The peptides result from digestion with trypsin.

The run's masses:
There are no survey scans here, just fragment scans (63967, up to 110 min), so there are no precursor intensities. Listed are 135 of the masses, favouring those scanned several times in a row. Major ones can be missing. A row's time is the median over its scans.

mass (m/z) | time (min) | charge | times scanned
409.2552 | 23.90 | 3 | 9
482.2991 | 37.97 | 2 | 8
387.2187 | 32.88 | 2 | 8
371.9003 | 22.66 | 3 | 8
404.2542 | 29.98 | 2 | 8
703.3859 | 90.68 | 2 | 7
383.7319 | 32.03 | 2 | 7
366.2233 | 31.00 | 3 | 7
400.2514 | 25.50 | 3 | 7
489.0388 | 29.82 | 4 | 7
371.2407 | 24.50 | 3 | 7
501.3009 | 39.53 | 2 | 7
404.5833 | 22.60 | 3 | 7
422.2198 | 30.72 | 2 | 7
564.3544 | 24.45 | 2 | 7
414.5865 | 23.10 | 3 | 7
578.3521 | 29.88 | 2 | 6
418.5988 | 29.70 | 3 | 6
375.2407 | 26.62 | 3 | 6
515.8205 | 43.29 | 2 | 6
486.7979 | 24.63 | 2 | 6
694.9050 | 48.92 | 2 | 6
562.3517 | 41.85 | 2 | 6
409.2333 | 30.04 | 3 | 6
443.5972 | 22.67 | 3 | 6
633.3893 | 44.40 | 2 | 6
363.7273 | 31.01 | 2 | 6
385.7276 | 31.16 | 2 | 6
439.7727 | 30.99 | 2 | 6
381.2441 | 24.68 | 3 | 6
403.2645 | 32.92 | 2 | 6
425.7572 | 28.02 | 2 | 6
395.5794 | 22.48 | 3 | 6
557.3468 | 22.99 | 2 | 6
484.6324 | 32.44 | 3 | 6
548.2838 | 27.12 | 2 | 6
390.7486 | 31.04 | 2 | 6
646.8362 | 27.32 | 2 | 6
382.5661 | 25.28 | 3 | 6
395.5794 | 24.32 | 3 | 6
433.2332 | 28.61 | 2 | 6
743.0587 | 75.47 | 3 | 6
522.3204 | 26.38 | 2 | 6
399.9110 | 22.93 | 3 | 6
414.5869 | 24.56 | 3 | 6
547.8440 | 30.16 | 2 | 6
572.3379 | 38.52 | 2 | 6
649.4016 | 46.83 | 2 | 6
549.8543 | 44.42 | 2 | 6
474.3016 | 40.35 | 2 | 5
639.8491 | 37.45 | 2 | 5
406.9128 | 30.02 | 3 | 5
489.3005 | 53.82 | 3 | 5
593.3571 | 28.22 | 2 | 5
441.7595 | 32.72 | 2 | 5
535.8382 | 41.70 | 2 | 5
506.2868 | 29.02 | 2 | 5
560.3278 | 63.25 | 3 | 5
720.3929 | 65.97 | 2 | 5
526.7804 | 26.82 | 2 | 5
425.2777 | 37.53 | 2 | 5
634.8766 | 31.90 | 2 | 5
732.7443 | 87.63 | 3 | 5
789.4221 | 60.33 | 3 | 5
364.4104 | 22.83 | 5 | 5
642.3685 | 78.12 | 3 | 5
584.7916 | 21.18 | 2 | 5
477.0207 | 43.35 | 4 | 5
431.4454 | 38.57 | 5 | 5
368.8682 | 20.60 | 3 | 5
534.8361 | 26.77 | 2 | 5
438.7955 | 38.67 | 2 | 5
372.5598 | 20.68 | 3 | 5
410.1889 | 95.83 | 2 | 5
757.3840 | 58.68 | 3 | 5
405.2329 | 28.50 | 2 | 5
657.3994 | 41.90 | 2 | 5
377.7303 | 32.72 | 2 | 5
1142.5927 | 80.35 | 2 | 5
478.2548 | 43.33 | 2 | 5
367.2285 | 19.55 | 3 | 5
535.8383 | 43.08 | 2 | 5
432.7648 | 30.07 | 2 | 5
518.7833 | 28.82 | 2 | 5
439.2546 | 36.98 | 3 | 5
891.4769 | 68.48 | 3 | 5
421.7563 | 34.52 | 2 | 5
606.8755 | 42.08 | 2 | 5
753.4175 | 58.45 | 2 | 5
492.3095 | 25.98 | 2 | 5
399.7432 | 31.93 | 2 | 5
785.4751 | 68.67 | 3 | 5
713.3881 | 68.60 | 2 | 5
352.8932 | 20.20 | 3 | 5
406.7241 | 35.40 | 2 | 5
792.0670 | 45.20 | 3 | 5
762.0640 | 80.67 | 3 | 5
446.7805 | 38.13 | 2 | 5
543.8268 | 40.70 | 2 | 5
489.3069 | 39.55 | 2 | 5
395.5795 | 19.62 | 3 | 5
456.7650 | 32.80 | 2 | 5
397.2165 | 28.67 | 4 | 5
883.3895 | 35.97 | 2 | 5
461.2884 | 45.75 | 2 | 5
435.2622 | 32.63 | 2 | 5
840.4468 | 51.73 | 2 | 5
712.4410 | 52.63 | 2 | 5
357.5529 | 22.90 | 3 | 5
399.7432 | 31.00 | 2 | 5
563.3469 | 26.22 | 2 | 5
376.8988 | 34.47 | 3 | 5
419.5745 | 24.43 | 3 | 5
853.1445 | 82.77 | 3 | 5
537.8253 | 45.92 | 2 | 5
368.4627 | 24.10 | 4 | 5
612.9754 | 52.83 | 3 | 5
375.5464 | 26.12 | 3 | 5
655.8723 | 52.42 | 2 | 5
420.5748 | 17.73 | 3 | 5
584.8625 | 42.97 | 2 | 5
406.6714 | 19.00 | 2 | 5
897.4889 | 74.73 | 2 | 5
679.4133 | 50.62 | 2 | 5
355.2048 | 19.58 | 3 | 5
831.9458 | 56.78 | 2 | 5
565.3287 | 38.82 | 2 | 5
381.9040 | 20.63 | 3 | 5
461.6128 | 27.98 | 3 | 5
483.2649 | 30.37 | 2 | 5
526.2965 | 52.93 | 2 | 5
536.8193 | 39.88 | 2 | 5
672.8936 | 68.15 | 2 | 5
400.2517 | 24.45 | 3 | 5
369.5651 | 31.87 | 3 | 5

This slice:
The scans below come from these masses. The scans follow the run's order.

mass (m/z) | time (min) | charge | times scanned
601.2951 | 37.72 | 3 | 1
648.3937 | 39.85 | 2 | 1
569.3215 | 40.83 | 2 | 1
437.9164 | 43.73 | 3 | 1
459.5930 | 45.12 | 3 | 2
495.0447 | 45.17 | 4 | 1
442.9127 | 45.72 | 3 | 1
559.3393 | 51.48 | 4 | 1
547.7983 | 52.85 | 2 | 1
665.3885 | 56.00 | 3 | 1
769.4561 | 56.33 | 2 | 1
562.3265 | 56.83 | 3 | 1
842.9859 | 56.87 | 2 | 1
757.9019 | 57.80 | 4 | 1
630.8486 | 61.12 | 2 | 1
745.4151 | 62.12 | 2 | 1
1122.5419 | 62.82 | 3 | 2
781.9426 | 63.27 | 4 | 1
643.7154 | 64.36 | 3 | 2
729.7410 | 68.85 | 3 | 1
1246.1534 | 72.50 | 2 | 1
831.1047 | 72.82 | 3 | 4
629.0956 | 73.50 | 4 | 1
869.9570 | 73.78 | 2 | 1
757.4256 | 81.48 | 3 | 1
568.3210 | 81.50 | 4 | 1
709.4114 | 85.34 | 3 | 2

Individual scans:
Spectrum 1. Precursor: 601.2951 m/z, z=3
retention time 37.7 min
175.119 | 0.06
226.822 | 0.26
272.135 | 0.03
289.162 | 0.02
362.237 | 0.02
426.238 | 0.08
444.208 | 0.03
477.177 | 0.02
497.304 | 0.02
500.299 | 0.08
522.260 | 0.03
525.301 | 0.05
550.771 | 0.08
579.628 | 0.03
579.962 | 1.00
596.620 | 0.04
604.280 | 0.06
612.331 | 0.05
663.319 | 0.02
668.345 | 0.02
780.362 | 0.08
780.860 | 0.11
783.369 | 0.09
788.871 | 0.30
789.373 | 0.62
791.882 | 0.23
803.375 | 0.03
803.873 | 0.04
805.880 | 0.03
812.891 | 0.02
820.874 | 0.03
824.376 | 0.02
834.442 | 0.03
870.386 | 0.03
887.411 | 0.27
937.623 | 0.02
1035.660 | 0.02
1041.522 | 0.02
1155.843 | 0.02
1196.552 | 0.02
Possible identities:
  (+304.21)-GYSM(+15.99)RPWSNNNR, near certain, 99%
Labelled peaks: 175.12: y1; 272.14: y2-NH3; 289.16: y2; 362.24: b1; 444.21: y7²⁺; 497.30: a2; 522.26: y8²⁺; 525.30: b2; 579.96: parent-CH4SO³⁺; 604.28: y5; 612.33: b3; 870.39: y7-NH3; 887.41: y7

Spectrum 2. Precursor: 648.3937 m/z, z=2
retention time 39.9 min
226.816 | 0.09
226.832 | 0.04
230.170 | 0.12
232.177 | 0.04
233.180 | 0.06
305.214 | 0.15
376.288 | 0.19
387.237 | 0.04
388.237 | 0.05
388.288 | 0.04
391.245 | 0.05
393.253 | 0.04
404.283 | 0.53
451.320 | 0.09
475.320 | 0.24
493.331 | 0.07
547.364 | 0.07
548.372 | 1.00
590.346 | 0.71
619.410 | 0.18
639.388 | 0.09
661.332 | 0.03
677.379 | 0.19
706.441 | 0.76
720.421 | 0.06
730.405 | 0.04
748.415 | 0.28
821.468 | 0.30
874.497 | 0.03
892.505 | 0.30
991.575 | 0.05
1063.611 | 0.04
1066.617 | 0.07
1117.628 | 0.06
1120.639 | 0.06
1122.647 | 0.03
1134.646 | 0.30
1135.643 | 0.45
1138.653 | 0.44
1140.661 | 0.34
Possible identities:
  (+304.21)-VAN(+0.98)SAPK(+304.21), near certain, 99%
Labelled peaks: 305.21: intact tag; 376.29: a1; 404.28: b1; 451.32: y1; 475.32: b2; 548.37: y2; 590.35: b3; 619.41: y3; 639.39: parent-H2O²⁺; 677.38: b4; 706.44: y4; 720.42: a5; 730.41: b5-H2O; 748.42: b5; 821.47: y5; 874.50: y6-H2O; 892.51: y6

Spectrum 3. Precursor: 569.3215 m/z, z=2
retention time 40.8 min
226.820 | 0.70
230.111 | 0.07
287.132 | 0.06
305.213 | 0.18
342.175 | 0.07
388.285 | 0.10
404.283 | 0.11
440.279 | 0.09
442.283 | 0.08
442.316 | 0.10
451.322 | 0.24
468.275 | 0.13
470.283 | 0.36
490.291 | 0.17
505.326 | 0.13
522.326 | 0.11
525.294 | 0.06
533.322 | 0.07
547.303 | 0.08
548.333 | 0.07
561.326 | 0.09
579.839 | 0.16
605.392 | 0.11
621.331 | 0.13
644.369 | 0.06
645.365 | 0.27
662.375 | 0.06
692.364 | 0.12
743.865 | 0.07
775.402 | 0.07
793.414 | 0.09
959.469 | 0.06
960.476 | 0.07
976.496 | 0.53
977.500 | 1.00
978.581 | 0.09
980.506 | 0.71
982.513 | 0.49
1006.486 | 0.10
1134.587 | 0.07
Possible identities:
  (+304.21)-GQMATIGR, toss-up, 60%
Labelled peaks: 305.21: intact tag; 490.29: b2; 621.33: b3; 692.36: b4; 775.40: b5-H2O; 793.41: b5

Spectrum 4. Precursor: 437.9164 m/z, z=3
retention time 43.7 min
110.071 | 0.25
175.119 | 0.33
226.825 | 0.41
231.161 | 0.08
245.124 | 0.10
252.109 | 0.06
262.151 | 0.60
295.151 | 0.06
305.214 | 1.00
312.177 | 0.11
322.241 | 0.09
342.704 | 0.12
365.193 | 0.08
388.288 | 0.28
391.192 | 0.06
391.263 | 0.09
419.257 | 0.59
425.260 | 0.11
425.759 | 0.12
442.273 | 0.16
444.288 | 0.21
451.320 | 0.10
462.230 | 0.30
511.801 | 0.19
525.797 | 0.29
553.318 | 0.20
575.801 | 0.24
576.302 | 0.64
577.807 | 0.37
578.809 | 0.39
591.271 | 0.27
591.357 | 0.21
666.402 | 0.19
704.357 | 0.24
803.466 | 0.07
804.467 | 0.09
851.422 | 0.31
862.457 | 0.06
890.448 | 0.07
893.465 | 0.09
Possible identities:
  (+304.21)-RFLEAESR, near certain, 99%
Labelled peaks: 175.12: y1; 231.16: b1²⁺; 245.12: y2-NH3; 262.15: y2; 305.21: intact tag; 391.19: y3; 425.76: b4²⁺; 462.23: y4; 525.80: b6²⁺; 591.27: y5; 591.36: b2-NH3; 704.36: y6; 851.42: y7
Apparently also in the isolation window: (+304.21)-NDK(+304.21)GELNHIQIHR, charge 5, m/z 437.25; its peaks: 312.18: y2; 425.26: y3; 553.32: y4; 666.40: y5; 803.47: y6

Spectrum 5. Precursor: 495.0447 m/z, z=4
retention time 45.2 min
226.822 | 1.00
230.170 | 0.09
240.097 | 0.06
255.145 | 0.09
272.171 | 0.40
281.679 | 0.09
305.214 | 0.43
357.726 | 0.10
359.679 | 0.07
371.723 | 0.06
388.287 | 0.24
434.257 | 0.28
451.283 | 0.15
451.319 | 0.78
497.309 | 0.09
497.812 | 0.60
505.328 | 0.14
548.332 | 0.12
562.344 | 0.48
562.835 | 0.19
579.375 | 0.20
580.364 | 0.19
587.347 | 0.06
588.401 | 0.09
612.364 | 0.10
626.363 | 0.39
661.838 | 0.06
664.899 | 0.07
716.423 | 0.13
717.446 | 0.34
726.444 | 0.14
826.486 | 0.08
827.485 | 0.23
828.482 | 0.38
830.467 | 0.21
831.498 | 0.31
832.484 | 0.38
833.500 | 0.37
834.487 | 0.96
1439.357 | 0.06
Possible identities:
  (+304.21)-EQK(+304.21)EQFQK(+304.21), near certain, 99%
Labelled peaks: 281.68: y2-NH3²⁺; 305.21: intact tag; 434.26: b1; 451.32: y1; 497.81: b3²⁺; 579.38: y2; 626.36: b5²⁺; 726.44: y3

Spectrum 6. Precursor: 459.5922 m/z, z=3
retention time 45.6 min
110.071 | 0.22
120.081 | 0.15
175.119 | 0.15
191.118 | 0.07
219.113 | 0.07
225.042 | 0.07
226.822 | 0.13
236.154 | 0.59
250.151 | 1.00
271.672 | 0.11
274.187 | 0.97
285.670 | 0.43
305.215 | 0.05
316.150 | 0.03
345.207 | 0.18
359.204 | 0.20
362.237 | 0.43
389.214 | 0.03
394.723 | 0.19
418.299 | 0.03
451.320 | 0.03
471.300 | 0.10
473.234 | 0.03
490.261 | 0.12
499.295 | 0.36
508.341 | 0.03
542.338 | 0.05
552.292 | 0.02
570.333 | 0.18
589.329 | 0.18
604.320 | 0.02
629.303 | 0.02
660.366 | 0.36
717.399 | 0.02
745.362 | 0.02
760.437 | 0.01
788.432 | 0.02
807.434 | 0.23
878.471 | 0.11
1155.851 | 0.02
Possible identities:
  (+304.21)-GHAFAVTDVR, near certain, 99%
Labelled peaks: 110.07: immonium H; 120.08: immonium F; 175.12: y1; 191.12: int AF-CO; 219.11: int AF; 250.15: b2²⁺; 274.19: y2; 285.67: b3²⁺; 305.22: intact tag; 316.15: int VTD; 359.20: b4²⁺; 362.24: b1; 389.21: y3; 394.72: b5²⁺; 471.30: a2; 473.23: y4-NH3; 490.26: y4; 499.30: b2; 542.34: a3; 552.29: b8²⁺; 570.33: b3; 589.33: y5; 660.37: y6; 717.40: b4; 760.44: a5; 788.43: b5; 807.43: y7; 878.47: y8

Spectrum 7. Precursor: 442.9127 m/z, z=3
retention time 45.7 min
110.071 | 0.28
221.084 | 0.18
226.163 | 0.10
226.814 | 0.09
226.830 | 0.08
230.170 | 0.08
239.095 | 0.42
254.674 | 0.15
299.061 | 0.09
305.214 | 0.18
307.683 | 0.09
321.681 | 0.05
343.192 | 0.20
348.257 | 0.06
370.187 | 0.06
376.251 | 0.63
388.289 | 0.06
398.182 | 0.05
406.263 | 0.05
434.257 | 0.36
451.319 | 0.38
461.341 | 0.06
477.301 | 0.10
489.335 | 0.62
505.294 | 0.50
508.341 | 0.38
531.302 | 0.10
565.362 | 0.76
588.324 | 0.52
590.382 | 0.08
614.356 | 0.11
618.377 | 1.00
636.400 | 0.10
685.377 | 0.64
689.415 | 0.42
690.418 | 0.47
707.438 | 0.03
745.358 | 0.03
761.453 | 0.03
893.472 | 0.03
Possible identities:
  (+304.21)-EAHPGGWLR, near certain, 99%
Labelled peaks: 110.07: immonium H; 305.21: intact tag; 321.68: b3²⁺; 343.19: y6²⁺; 398.18: int PGGW; 406.26: a1; 434.26: b1; 477.30: a2; 505.29: b2; 531.30: y4; 588.32: y5; 614.36: a3; 685.38: y6; 893.47: y8

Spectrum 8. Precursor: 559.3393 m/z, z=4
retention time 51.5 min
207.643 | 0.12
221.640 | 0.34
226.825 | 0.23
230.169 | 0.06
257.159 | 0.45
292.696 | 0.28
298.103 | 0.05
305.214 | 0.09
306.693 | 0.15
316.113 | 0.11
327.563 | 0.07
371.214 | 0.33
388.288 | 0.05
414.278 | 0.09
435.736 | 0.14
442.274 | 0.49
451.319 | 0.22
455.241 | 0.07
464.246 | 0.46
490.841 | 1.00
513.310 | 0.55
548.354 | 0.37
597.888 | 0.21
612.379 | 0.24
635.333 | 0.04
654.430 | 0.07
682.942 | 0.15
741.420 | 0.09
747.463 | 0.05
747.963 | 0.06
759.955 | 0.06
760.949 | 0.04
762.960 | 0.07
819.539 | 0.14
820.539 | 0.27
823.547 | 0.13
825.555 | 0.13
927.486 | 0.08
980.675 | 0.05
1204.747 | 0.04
Possible identities:
  (+304.21)-HAVEEGLVDPK(+304.21)K(+304.21), near certain, 99%
Labelled peaks: 221.64: b1²⁺; 257.16: b2²⁺; 298.10: int EEG-H2O; 305.21: intact tag; 306.69: b3²⁺; 316.11: int EEG; 327.56: y3³⁺; 371.21: b4²⁺; 414.28: a1; 435.74: b5²⁺; 442.27: b1; 451.32: y1; 455.24: b6-H2O²⁺; 464.25: b6²⁺; 490.84: y3²⁺; 513.31: b2; 548.35: y4²⁺; 597.89: y5²⁺; 612.38: b3; 654.43: y6²⁺; 682.94: y7²⁺; 741.42: b4; 747.46: y8²⁺; 747.96: y8²⁺+i; 927.49: b6; 980.68: y3

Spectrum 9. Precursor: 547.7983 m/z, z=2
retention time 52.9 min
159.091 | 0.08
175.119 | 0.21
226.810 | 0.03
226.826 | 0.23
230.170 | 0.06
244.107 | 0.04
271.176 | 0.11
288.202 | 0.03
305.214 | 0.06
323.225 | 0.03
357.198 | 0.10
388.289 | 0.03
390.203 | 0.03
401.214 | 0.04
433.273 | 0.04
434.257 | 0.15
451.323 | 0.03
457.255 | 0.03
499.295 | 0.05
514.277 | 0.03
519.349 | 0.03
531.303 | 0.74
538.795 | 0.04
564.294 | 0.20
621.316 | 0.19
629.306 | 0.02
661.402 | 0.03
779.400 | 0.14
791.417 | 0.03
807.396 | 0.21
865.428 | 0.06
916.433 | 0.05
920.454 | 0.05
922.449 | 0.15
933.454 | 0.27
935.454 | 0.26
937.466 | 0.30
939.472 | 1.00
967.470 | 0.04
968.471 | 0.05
Possible identities:
  (+304.21)-GSDGWLR, very likely, 95%
Labelled peaks: 159.09: immonium W; 175.12: y1; 271.18: y2-NH3; 288.20: y2; 305.21: intact tag; 457.26: y3-NH3; 514.28: y4-NH3; 531.30: y4; 538.80: parent-H2O²⁺; 564.29: b3; 621.32: b4; 629.31: y5-NH3; 779.40: a5; 807.40: b5

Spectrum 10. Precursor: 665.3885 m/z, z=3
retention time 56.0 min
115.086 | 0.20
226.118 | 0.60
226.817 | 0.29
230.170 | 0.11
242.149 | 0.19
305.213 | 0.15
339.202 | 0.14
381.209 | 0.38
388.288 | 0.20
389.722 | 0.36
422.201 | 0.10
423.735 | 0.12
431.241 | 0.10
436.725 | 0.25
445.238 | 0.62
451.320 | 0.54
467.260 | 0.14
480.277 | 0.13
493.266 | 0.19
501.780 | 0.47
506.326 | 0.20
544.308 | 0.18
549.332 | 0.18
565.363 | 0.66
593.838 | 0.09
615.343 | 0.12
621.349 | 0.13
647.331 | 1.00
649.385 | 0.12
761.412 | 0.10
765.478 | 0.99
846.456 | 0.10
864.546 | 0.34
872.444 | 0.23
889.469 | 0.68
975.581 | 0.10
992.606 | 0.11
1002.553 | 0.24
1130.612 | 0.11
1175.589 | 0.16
Possible identities:
  (+304.21)-SR(+0.98)DPQLQVVTNK(+304.21), toss-up, 55%
  (+304.21)-SRDPQ(+0.98)LQVVTNK(+304.21), long shot, 10%
The peaks do not settle the modification site.
Labelled peaks (first sequence): 226.12: int PQ; 242.15: int QL; 305.21: intact tag; 339.20: int PQL; 381.21: b4²⁺; 436.73: b5-NH3²⁺; 445.24: b5²⁺; 451.32: y1; 467.26: int PQLQ; 493.27: b6-NH3²⁺; 501.78: b6²⁺; 549.33: b2; 565.36: y2; 615.34: b8²⁺; 647.33: b3-NH3; 649.39: y3-NH3; 761.41: b4; 765.48: y4; 864.55: y5; 872.44: b5-NH3; 889.47: b5; 975.58: y6-NH3; 992.61: y6; 1002.55: b6; 1130.61: b7

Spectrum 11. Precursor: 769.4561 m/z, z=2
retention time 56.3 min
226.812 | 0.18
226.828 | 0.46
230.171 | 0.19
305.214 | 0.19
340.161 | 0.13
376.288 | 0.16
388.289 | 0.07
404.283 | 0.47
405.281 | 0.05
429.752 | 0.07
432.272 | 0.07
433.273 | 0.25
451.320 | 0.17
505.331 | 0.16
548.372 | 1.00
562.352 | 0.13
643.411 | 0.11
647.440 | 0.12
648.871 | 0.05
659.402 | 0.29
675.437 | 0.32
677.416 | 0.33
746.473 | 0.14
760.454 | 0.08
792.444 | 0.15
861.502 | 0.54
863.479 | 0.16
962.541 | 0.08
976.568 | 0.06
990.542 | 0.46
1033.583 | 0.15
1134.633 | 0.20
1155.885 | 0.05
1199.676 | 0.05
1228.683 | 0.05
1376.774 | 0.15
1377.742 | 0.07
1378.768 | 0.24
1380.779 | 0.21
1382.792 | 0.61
Possible identities:
  (+304.21)-VTGLADEPK(+304.21), near certain, 99%
Labelled peaks: 305.21: intact tag; 376.29: a1; 404.28: b1; 451.32: y1; 505.33: b2; 548.37: y2; 562.35: b3; 647.44: a4; 659.40: y3-H2O; 675.44: b4; 677.42: y3; 746.47: b5; 760.45: parent-H2O²⁺; 792.44: y4; 861.50: b6; 863.48: y5; 962.54: a7; 976.57: y6; 990.54: b7; 1033.58: y7; 1134.63: y8

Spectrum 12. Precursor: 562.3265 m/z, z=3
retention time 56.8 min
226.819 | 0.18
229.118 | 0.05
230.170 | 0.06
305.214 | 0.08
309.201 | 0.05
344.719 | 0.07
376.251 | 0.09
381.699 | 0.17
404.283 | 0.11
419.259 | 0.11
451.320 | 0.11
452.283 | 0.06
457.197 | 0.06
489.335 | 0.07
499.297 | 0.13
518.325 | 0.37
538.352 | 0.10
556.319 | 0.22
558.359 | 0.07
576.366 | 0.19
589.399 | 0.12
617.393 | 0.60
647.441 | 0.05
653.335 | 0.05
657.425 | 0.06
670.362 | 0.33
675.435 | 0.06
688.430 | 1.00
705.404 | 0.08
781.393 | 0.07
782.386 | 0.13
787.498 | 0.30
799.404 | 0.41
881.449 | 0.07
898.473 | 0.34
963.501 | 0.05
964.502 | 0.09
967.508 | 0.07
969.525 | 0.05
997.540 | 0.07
Possible identities:
  (+304.21)-VGGVAVVENGPQVR, near certain, 99%
Labelled peaks: 229.12: int VE; 305.21: intact tag; 404.28: b1; 499.30: y4; 518.33: b3; 556.32: y5; 589.40: a4; 617.39: b4; 653.34: y6-NH3; 670.36: y6; 688.43: b5; 781.39: y7-H2O; 787.50: b6; 799.40: y7; 881.45: y8-NH3; 898.47: y8; 997.54: y9

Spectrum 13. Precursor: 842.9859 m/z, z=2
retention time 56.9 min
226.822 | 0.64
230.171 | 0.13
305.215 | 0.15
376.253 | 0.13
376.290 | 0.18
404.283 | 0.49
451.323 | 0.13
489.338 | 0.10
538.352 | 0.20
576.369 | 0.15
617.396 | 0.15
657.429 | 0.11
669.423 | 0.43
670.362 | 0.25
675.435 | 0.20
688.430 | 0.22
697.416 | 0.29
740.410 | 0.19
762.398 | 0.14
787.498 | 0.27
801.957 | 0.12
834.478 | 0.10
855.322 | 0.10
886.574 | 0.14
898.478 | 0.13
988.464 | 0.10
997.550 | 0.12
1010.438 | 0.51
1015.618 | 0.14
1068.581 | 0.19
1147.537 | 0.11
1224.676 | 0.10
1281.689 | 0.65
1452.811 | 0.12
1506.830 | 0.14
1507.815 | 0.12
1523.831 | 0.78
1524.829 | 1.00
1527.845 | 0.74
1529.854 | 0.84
Same neutral mass as scan 12, in a different charge state and at about the same time. Shared peaks include that scan's b1, b4, b5, b6, y6, y8 and y9.
Possible identities:
  (+304.21)-VGGVAVVENGPQVR, near certain, 99%
Labelled peaks: 305.22: intact tag; 376.29: a1; 404.28: b1; 617.40: b4; 670.36: y6; 688.43: b5; 787.50: b6; 834.48: parent-NH3²⁺; 886.57: b7; 898.48: y8; 997.55: y9; 1015.62: b8; 1068.58: y10; 1224.68: y12; 1281.69: y13

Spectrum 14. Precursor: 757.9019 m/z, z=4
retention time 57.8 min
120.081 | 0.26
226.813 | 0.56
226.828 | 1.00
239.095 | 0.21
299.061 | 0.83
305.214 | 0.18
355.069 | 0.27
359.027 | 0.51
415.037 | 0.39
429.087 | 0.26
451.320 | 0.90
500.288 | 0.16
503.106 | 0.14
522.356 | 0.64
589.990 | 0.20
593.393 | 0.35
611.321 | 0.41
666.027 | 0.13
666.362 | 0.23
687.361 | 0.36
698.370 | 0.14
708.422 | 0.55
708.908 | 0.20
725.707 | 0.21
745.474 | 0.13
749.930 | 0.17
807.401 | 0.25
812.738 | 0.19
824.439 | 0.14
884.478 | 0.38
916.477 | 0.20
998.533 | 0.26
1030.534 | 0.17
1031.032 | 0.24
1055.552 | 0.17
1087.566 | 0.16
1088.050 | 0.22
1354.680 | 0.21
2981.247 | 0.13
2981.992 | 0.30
Possible identities:
  (+304.21)-K(+304.21)YRPETDM(+15.99)ADLDNFDAAK(+304.21), very likely, 90%
Labelled peaks: 120.08: immonium F; 305.21: intact tag; 451.32: y1; 500.29: b7³⁺; 522.36: y2; 593.39: y3; 611.32: b10³⁺; 687.36: b12³⁺; 708.42: y4; 749.93: b7²⁺; 812.74: b15³⁺; 916.48: b10²⁺; 1030.53: b12²⁺; 1031.03: b12²⁺+i

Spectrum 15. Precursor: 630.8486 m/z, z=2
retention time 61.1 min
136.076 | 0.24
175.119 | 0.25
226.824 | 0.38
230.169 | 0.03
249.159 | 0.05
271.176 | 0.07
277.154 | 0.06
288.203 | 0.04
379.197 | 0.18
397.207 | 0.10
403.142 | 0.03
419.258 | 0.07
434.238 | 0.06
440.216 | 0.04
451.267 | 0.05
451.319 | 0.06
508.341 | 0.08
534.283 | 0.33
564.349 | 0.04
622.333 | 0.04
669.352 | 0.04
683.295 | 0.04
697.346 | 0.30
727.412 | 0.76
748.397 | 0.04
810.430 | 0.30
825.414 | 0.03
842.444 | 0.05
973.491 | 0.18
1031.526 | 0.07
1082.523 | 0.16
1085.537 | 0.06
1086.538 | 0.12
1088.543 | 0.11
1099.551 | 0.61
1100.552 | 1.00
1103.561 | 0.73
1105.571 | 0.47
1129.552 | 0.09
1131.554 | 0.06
Possible identities:
  (+304.21)-NDYLYLR, near certain, 99%
Labelled peaks: 136.08: immonium Y; 175.12: y1; 271.18: y2-NH3; 288.20: y2; 419.26: b1; 434.24: y3-NH3; 440.22: int YLY; 451.27: y3; 534.28: b2; 564.35: y4; 622.33: parent-NH3²⁺; 669.35: a3; 697.35: b3; 727.41: y5; 810.43: b4; 825.41: y6-NH3; 842.44: y6; 973.49: b5

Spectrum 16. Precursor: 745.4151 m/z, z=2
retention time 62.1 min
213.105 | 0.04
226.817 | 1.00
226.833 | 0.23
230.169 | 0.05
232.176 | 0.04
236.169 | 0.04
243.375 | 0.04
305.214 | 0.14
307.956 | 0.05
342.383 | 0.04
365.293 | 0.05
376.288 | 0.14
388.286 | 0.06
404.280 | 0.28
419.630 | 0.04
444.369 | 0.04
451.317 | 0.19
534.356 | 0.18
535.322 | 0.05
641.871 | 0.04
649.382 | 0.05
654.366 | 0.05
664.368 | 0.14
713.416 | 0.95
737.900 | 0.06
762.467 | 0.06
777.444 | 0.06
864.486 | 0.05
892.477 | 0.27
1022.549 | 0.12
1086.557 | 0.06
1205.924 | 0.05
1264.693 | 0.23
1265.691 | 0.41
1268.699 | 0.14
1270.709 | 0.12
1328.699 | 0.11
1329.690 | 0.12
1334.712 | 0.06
Possible identities:
  (+304.21)-VMELDM(+15.99)K(+304.21), near certain, 99%
Labelled peaks: 305.21: intact tag; 376.29: a1; 404.28: b1; 451.32: y1; 534.36: y2-CH4SO; 535.32: b2; 649.38: y3-CH4SO; 664.37: b3; 713.42: parent-CH4SO²⁺; 762.47: y4-CH4SO; 777.44: b4; 892.48: b5; 1022.55: y6-CH4SO; 1086.56: y6

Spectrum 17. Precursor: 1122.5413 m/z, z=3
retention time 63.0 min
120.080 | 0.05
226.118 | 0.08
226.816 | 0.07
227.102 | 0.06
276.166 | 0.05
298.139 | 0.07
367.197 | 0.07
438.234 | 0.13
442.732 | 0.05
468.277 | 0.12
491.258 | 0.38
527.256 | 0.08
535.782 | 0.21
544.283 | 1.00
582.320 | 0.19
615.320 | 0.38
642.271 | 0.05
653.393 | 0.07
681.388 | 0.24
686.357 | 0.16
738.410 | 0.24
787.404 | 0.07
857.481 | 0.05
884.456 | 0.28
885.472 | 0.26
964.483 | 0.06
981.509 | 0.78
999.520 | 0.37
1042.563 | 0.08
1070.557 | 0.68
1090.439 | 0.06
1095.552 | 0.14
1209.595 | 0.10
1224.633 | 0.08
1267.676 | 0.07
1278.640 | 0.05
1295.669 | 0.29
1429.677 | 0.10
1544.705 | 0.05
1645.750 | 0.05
Possible identities: unknown

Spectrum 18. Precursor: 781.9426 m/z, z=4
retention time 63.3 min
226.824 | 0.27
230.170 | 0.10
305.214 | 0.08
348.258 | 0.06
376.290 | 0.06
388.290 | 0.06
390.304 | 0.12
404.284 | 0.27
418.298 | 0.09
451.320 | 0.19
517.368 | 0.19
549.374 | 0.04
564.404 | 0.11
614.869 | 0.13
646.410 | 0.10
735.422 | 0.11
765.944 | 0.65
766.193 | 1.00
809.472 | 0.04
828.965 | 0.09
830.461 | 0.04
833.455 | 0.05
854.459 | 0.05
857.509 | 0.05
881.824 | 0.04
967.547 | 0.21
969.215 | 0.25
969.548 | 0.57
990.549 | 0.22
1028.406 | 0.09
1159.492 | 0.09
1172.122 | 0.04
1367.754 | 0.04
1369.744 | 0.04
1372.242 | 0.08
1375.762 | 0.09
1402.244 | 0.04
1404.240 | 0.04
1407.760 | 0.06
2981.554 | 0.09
Possible identities:
  (+304.21)-IM(+15.99)AGIDK(+304.21)DIEGEARPQPDIK(+304.21), very likely, 90%
Labelled peaks: 305.21: intact tag; 390.30: a1; 418.30: b1; 451.32: y1; 564.40: y2; 614.87: y8²⁺; 735.42: y14³⁺; 765.94: parent-CH4SO⁴⁺; 766.19: parent-CH4SO⁴⁺+i; 828.97: y12²⁺; 830.46: y17³⁺; 854.46: b18³⁺; 857.51: b6-CH4SO

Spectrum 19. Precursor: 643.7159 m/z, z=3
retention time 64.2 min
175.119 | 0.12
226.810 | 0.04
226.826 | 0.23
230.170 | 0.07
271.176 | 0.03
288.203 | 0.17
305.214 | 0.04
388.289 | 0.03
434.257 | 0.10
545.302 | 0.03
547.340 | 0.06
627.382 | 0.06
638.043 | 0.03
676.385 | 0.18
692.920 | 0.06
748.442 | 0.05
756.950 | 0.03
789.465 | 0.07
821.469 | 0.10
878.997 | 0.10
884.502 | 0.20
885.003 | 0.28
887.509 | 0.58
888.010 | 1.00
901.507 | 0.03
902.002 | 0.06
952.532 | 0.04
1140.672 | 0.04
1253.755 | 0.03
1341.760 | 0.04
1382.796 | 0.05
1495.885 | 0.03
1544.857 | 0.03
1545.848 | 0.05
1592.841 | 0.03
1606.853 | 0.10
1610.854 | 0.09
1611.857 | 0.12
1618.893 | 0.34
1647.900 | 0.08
Possible identities:
  (+304.21)-EIEIYK(+304.21)QELR, near certain, 99%
Labelled peaks: 175.12: y1; 271.18: y2-NH3; 288.20: y2; 305.21: intact tag; 434.26: b1; 545.30: y4; 547.34: b2; 627.38: y7²⁺; 638.04: parent-NH3³⁺; 676.39: b3; 692.92: b6²⁺; 748.44: y9²⁺; 756.95: b7²⁺; 789.47: b4; 821.47: b8²⁺; 952.53: b5; 1140.67: y6; 1253.76: y7; 1382.80: y8; 1495.89: y9

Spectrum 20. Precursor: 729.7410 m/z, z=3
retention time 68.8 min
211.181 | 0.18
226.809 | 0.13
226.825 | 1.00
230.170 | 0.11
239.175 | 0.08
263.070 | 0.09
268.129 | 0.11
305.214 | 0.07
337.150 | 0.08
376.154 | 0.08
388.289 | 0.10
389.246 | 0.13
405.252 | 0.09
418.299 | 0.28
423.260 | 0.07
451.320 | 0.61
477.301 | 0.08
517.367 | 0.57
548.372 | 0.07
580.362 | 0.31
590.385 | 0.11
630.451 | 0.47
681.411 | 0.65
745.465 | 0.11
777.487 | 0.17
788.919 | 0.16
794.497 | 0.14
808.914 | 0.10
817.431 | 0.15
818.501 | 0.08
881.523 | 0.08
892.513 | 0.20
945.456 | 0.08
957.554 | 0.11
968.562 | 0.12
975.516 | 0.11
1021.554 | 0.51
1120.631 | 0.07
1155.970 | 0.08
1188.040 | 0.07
Possible identities:
  (+304.21)-IVIM(+15.99)DEPTSSLTEK(+304.21), near certain, 99%
Labelled peaks: 263.07: int M(+15.99)D; 305.21: intact tag; 376.15: int IM(+15.99)D; 418.30: b1; 451.32: y1; 517.37: b2; 580.36: y2; 630.45: b3; 681.41: y3; 777.49: b4; 794.50: y4; 881.52: y5; 892.51: b5; 957.55: b6-CH4SO; 968.56: y6; 1021.55: b6

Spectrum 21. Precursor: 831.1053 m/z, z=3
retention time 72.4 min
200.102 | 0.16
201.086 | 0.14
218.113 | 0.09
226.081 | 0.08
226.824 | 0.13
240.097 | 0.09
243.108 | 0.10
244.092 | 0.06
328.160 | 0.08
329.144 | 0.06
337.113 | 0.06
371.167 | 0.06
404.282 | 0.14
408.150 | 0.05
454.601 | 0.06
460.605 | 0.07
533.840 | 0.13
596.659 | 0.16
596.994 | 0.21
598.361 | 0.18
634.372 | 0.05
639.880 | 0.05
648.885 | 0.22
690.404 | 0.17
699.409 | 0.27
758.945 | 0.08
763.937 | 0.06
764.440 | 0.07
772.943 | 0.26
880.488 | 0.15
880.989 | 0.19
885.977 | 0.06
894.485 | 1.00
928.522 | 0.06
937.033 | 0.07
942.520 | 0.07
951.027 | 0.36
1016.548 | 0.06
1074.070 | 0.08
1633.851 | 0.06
Possible identities:
  (+304.21)-VTEK(+304.21)ETTFNELMNQQA, near certain, 99%
Labelled peaks: 200.10: y2-H2O; 201.09: y2-NH3; 218.11: y2; 226.08: int NE-H2O; 243.11: int NQ; 244.09: int NE; 328.16: y3-H2O; 329.14: y3-NH3; 371.17: int NQQ; 404.28: b1; 533.84: b4²⁺; 598.36: b5²⁺; 634.37: b3; 639.88: b6-H2O²⁺; 648.89: b6²⁺; 690.40: b7-H2O²⁺; 699.41: b7²⁺; 763.94: b8-H2O²⁺; 764.44: b8-H2O²⁺+i; 772.94: b8²⁺; 885.98: b10-NH3²⁺; 894.49: b10²⁺; 942.52: b11-NH3²⁺; 951.03: b11²⁺; 1016.55: b12²⁺

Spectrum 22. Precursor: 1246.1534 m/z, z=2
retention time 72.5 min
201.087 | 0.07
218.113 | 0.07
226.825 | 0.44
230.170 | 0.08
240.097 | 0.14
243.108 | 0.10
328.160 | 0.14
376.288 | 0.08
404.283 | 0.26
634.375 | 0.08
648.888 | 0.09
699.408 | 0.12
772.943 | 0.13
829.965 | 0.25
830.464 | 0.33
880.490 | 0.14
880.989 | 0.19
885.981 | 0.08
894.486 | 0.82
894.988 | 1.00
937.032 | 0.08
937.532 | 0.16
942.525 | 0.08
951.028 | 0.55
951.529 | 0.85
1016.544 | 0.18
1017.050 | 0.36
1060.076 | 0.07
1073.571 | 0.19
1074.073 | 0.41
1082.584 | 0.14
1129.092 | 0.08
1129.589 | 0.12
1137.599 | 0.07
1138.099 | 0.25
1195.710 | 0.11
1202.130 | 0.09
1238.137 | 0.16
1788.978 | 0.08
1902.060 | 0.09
Same neutral mass as scan 21, in a different charge state and at about the same time. Recurring here: scan 21's b1, b3, b8²⁺, b10²⁺, b11²⁺, b12²⁺ and y2.
Possible identities:
  (+304.21)-VTEK(+304.21)ETTFNELMNQQA, near certain, 99%
Labelled peaks: 201.09: y2-NH3; 218.11: y2; 328.16: y3-H2O; 376.29: a1; 404.28: b1; 634.38: b3; 772.94: b8²⁺; 829.97: b9²⁺; 830.46: b9²⁺+i; 885.98: b10-NH3²⁺; 894.49: b10²⁺; 894.99: b10²⁺+i; 951.03: b11²⁺; 951.53: b11²⁺+i; 1016.54: b12²⁺; 1017.05: b12²⁺+i; 1073.57: b13²⁺; 1074.07: b13²⁺+i; 1129.09: b14-NH3²⁺; 1129.59: b14-NH3²⁺+i; 1137.60: b14²⁺; 1195.71: b5

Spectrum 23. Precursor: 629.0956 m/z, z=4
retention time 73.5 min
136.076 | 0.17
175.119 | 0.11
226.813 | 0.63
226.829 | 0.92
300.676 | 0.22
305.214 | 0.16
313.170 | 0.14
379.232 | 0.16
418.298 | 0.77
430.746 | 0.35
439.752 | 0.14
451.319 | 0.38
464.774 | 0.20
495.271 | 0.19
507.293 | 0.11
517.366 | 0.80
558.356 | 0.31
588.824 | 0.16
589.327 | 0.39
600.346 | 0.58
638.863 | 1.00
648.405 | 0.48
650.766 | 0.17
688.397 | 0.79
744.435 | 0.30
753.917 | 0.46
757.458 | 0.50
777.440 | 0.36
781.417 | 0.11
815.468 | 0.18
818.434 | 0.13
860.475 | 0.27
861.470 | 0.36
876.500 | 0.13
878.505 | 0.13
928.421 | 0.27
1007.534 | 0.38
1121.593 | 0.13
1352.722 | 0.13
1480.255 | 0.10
Possible identities:
  (+304.21)-LVMETEMVVGRPEEGTK(+304.21), near certain, 99%
Labelled peaks: 305.21: intact tag; 418.30: b1; 451.32: y1; 517.37: b2; 589.33: y8²⁺; 638.86: y9²⁺; 648.41: b3; 688.40: y10²⁺; 753.92: y11²⁺; 777.44: b4; 818.43: y12²⁺; 878.51: b5; 1007.53: b6

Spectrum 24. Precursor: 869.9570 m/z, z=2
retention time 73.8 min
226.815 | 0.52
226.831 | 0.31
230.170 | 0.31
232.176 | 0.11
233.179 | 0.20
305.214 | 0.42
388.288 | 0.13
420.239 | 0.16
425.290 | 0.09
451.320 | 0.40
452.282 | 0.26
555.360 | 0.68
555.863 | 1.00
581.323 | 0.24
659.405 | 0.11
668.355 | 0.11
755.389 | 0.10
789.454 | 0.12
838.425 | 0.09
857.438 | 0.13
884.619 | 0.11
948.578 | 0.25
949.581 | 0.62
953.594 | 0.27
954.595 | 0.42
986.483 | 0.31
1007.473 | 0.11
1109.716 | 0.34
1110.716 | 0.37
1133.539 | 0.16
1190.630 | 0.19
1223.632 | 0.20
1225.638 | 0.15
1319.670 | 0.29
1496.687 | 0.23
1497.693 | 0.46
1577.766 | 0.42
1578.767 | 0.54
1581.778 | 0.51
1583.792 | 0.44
Possible identities:
  (+304.21)-DEWSQGPYLALR, very likely, 90%
Labelled peaks: 305.21: intact tag; 420.24: b1; 789.45: y7; 1007.47: b6; 1190.63: y10; 1319.67: y11

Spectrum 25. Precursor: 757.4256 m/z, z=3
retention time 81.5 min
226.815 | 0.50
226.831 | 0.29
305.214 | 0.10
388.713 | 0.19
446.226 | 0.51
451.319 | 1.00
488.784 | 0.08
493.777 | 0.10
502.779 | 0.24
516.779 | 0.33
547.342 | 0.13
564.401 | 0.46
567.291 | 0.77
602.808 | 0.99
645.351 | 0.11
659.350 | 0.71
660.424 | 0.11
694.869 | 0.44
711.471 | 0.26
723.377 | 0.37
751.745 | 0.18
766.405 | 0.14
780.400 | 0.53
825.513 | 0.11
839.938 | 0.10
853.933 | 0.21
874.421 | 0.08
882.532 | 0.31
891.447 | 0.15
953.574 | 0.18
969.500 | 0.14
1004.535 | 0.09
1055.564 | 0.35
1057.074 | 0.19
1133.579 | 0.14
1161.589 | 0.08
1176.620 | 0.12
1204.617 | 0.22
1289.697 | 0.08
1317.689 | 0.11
Possible identities:
  (+304.21)-ERADDIEALAGNFIK(+304.21), near certain, 99%
Labelled peaks: 305.21: intact tag; 388.71: b4²⁺; 446.23: b5²⁺; 451.32: y1; 564.40: y2; 567.29: b7²⁺; 602.81: b8²⁺; 659.35: b9²⁺; 694.87: b10²⁺; 711.47: y3; 723.38: b11²⁺; 751.75: parent-NH3³⁺; 780.40: b12²⁺; 825.51: y4; 853.93: b13²⁺; 874.42: b5-NH3; 882.53: y5; 891.45: b5; 953.57: y6; 1004.54: b6; 1133.58: b7; 1176.62: a8; 1204.62: b8; 1289.70: a9; 1317.69: b9

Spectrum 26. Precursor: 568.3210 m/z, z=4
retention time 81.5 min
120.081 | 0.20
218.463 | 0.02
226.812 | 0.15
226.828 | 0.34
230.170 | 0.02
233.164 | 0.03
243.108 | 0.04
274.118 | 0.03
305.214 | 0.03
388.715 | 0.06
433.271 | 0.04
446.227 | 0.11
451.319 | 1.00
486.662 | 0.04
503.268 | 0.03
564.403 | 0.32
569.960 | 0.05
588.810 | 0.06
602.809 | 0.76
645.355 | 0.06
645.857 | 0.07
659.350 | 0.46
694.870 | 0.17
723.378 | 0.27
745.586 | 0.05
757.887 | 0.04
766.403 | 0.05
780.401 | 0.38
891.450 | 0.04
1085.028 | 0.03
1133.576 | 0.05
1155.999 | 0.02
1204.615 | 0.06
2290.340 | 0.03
The same neutral mass as scan 25, in a different charge state and at about the same time. The peaks in common include scan 25's b8, b8²⁺, b9²⁺, b10²⁺, b11²⁺, b12²⁺, y1 and y2.
Possible identities:
  (+304.21)-ERADDIEALAGNFIK(+304.21), near certain, 99%
Labelled peaks: 120.08: immonium F; 243.11: int AGN; 305.21: intact tag; 388.72: b4²⁺; 446.23: b5²⁺; 451.32: y1; 564.40: y2; 602.81: b8²⁺; 659.35: b9²⁺; 694.87: b10²⁺; 723.38: b11²⁺; 780.40: b12²⁺; 891.45: b5; 1133.58: b7; 1204.62: b8

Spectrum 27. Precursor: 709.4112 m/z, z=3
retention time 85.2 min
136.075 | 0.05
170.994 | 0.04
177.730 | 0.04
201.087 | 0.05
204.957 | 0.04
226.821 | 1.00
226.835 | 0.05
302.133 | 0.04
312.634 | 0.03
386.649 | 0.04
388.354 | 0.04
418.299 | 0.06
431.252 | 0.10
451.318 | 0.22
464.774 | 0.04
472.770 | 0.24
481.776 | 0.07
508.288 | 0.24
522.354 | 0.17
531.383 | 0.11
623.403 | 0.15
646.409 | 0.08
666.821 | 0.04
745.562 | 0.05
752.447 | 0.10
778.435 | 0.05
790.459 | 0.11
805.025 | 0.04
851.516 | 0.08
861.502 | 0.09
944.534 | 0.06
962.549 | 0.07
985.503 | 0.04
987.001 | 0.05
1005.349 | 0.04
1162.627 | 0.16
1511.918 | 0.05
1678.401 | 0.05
Possible identities:
  (+304.21)-LIDQSTAEIVETAK(+304.21), near certain, 99%
Labelled peaks: 302.13: int TAE; 418.30: b1; 451.32: y1; 522.35: y2; 531.38: b2; 623.40: y3; 646.41: b3; 752.45: y4; 851.52: y5; 861.50: b5; 944.53: b6-H2O; 962.55: b6; 1162.63: b8

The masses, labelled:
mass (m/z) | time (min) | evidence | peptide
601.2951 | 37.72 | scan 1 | (+304.21)-GYSM(+15.99)RPWSNNNR
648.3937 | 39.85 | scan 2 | (+304.21)-VAN(+0.98)SAPK(+304.21)
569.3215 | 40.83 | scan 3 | (+304.21)-GQMATIGR (uncertain)
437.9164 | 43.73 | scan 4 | (+304.21)-RFLEAESR
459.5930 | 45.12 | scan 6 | (+304.21)-GHAFAVTDVR
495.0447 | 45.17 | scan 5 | (+304.21)-EQK(+304.21)EQFQK(+304.21)
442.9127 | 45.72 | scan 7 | (+304.21)-EAHPGGWLR
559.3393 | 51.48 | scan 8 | (+304.21)-HAVEEGLVDPK(+304.21)K(+304.21)
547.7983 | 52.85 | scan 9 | (+304.21)-GSDGWLR
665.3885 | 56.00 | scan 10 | (+304.21)-SR(+0.98)DPQLQVVTNK(+304.21) (uncertain)
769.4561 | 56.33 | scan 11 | (+304.21)-VTGLADEPK(+304.21)
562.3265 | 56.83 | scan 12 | (+304.21)-VGGVAVVENGPQVR
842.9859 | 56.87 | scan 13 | (+304.21)-VGGVAVVENGPQVR
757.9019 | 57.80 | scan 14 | (+304.21)-K(+304.21)YRPETDM(+15.99)ADLDNFDAAK(+304.21)
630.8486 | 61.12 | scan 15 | (+304.21)-NDYLYLR
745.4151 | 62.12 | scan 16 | (+304.21)-VMELDM(+15.99)K(+304.21)
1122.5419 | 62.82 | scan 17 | no label
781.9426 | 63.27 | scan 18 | (+304.21)-IM(+15.99)AGIDK(+304.21)DIEGEARPQPDIK(+304.21)
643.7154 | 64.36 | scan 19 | (+304.21)-EIEIYK(+304.21)QELR
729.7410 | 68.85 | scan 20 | (+304.21)-IVIM(+15.99)DEPTSSLTEK(+304.21)
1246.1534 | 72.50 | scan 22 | (+304.21)-VTEK(+304.21)ETTFNELMNQQA
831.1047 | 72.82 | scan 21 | (+304.21)-VTEK(+304.21)ETTFNELMNQQA
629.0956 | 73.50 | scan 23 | (+304.21)-LVMETEMVVGRPEEGTK(+304.21)
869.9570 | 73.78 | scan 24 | (+304.21)-DEWSQGPYLALR
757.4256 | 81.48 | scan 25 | (+304.21)-ERADDIEALAGNFIK(+304.21)
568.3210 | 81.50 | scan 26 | (+304.21)-ERADDIEALAGNFIK(+304.21)
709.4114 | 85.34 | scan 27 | (+304.21)-LIDQSTAEIVETAK(+304.21)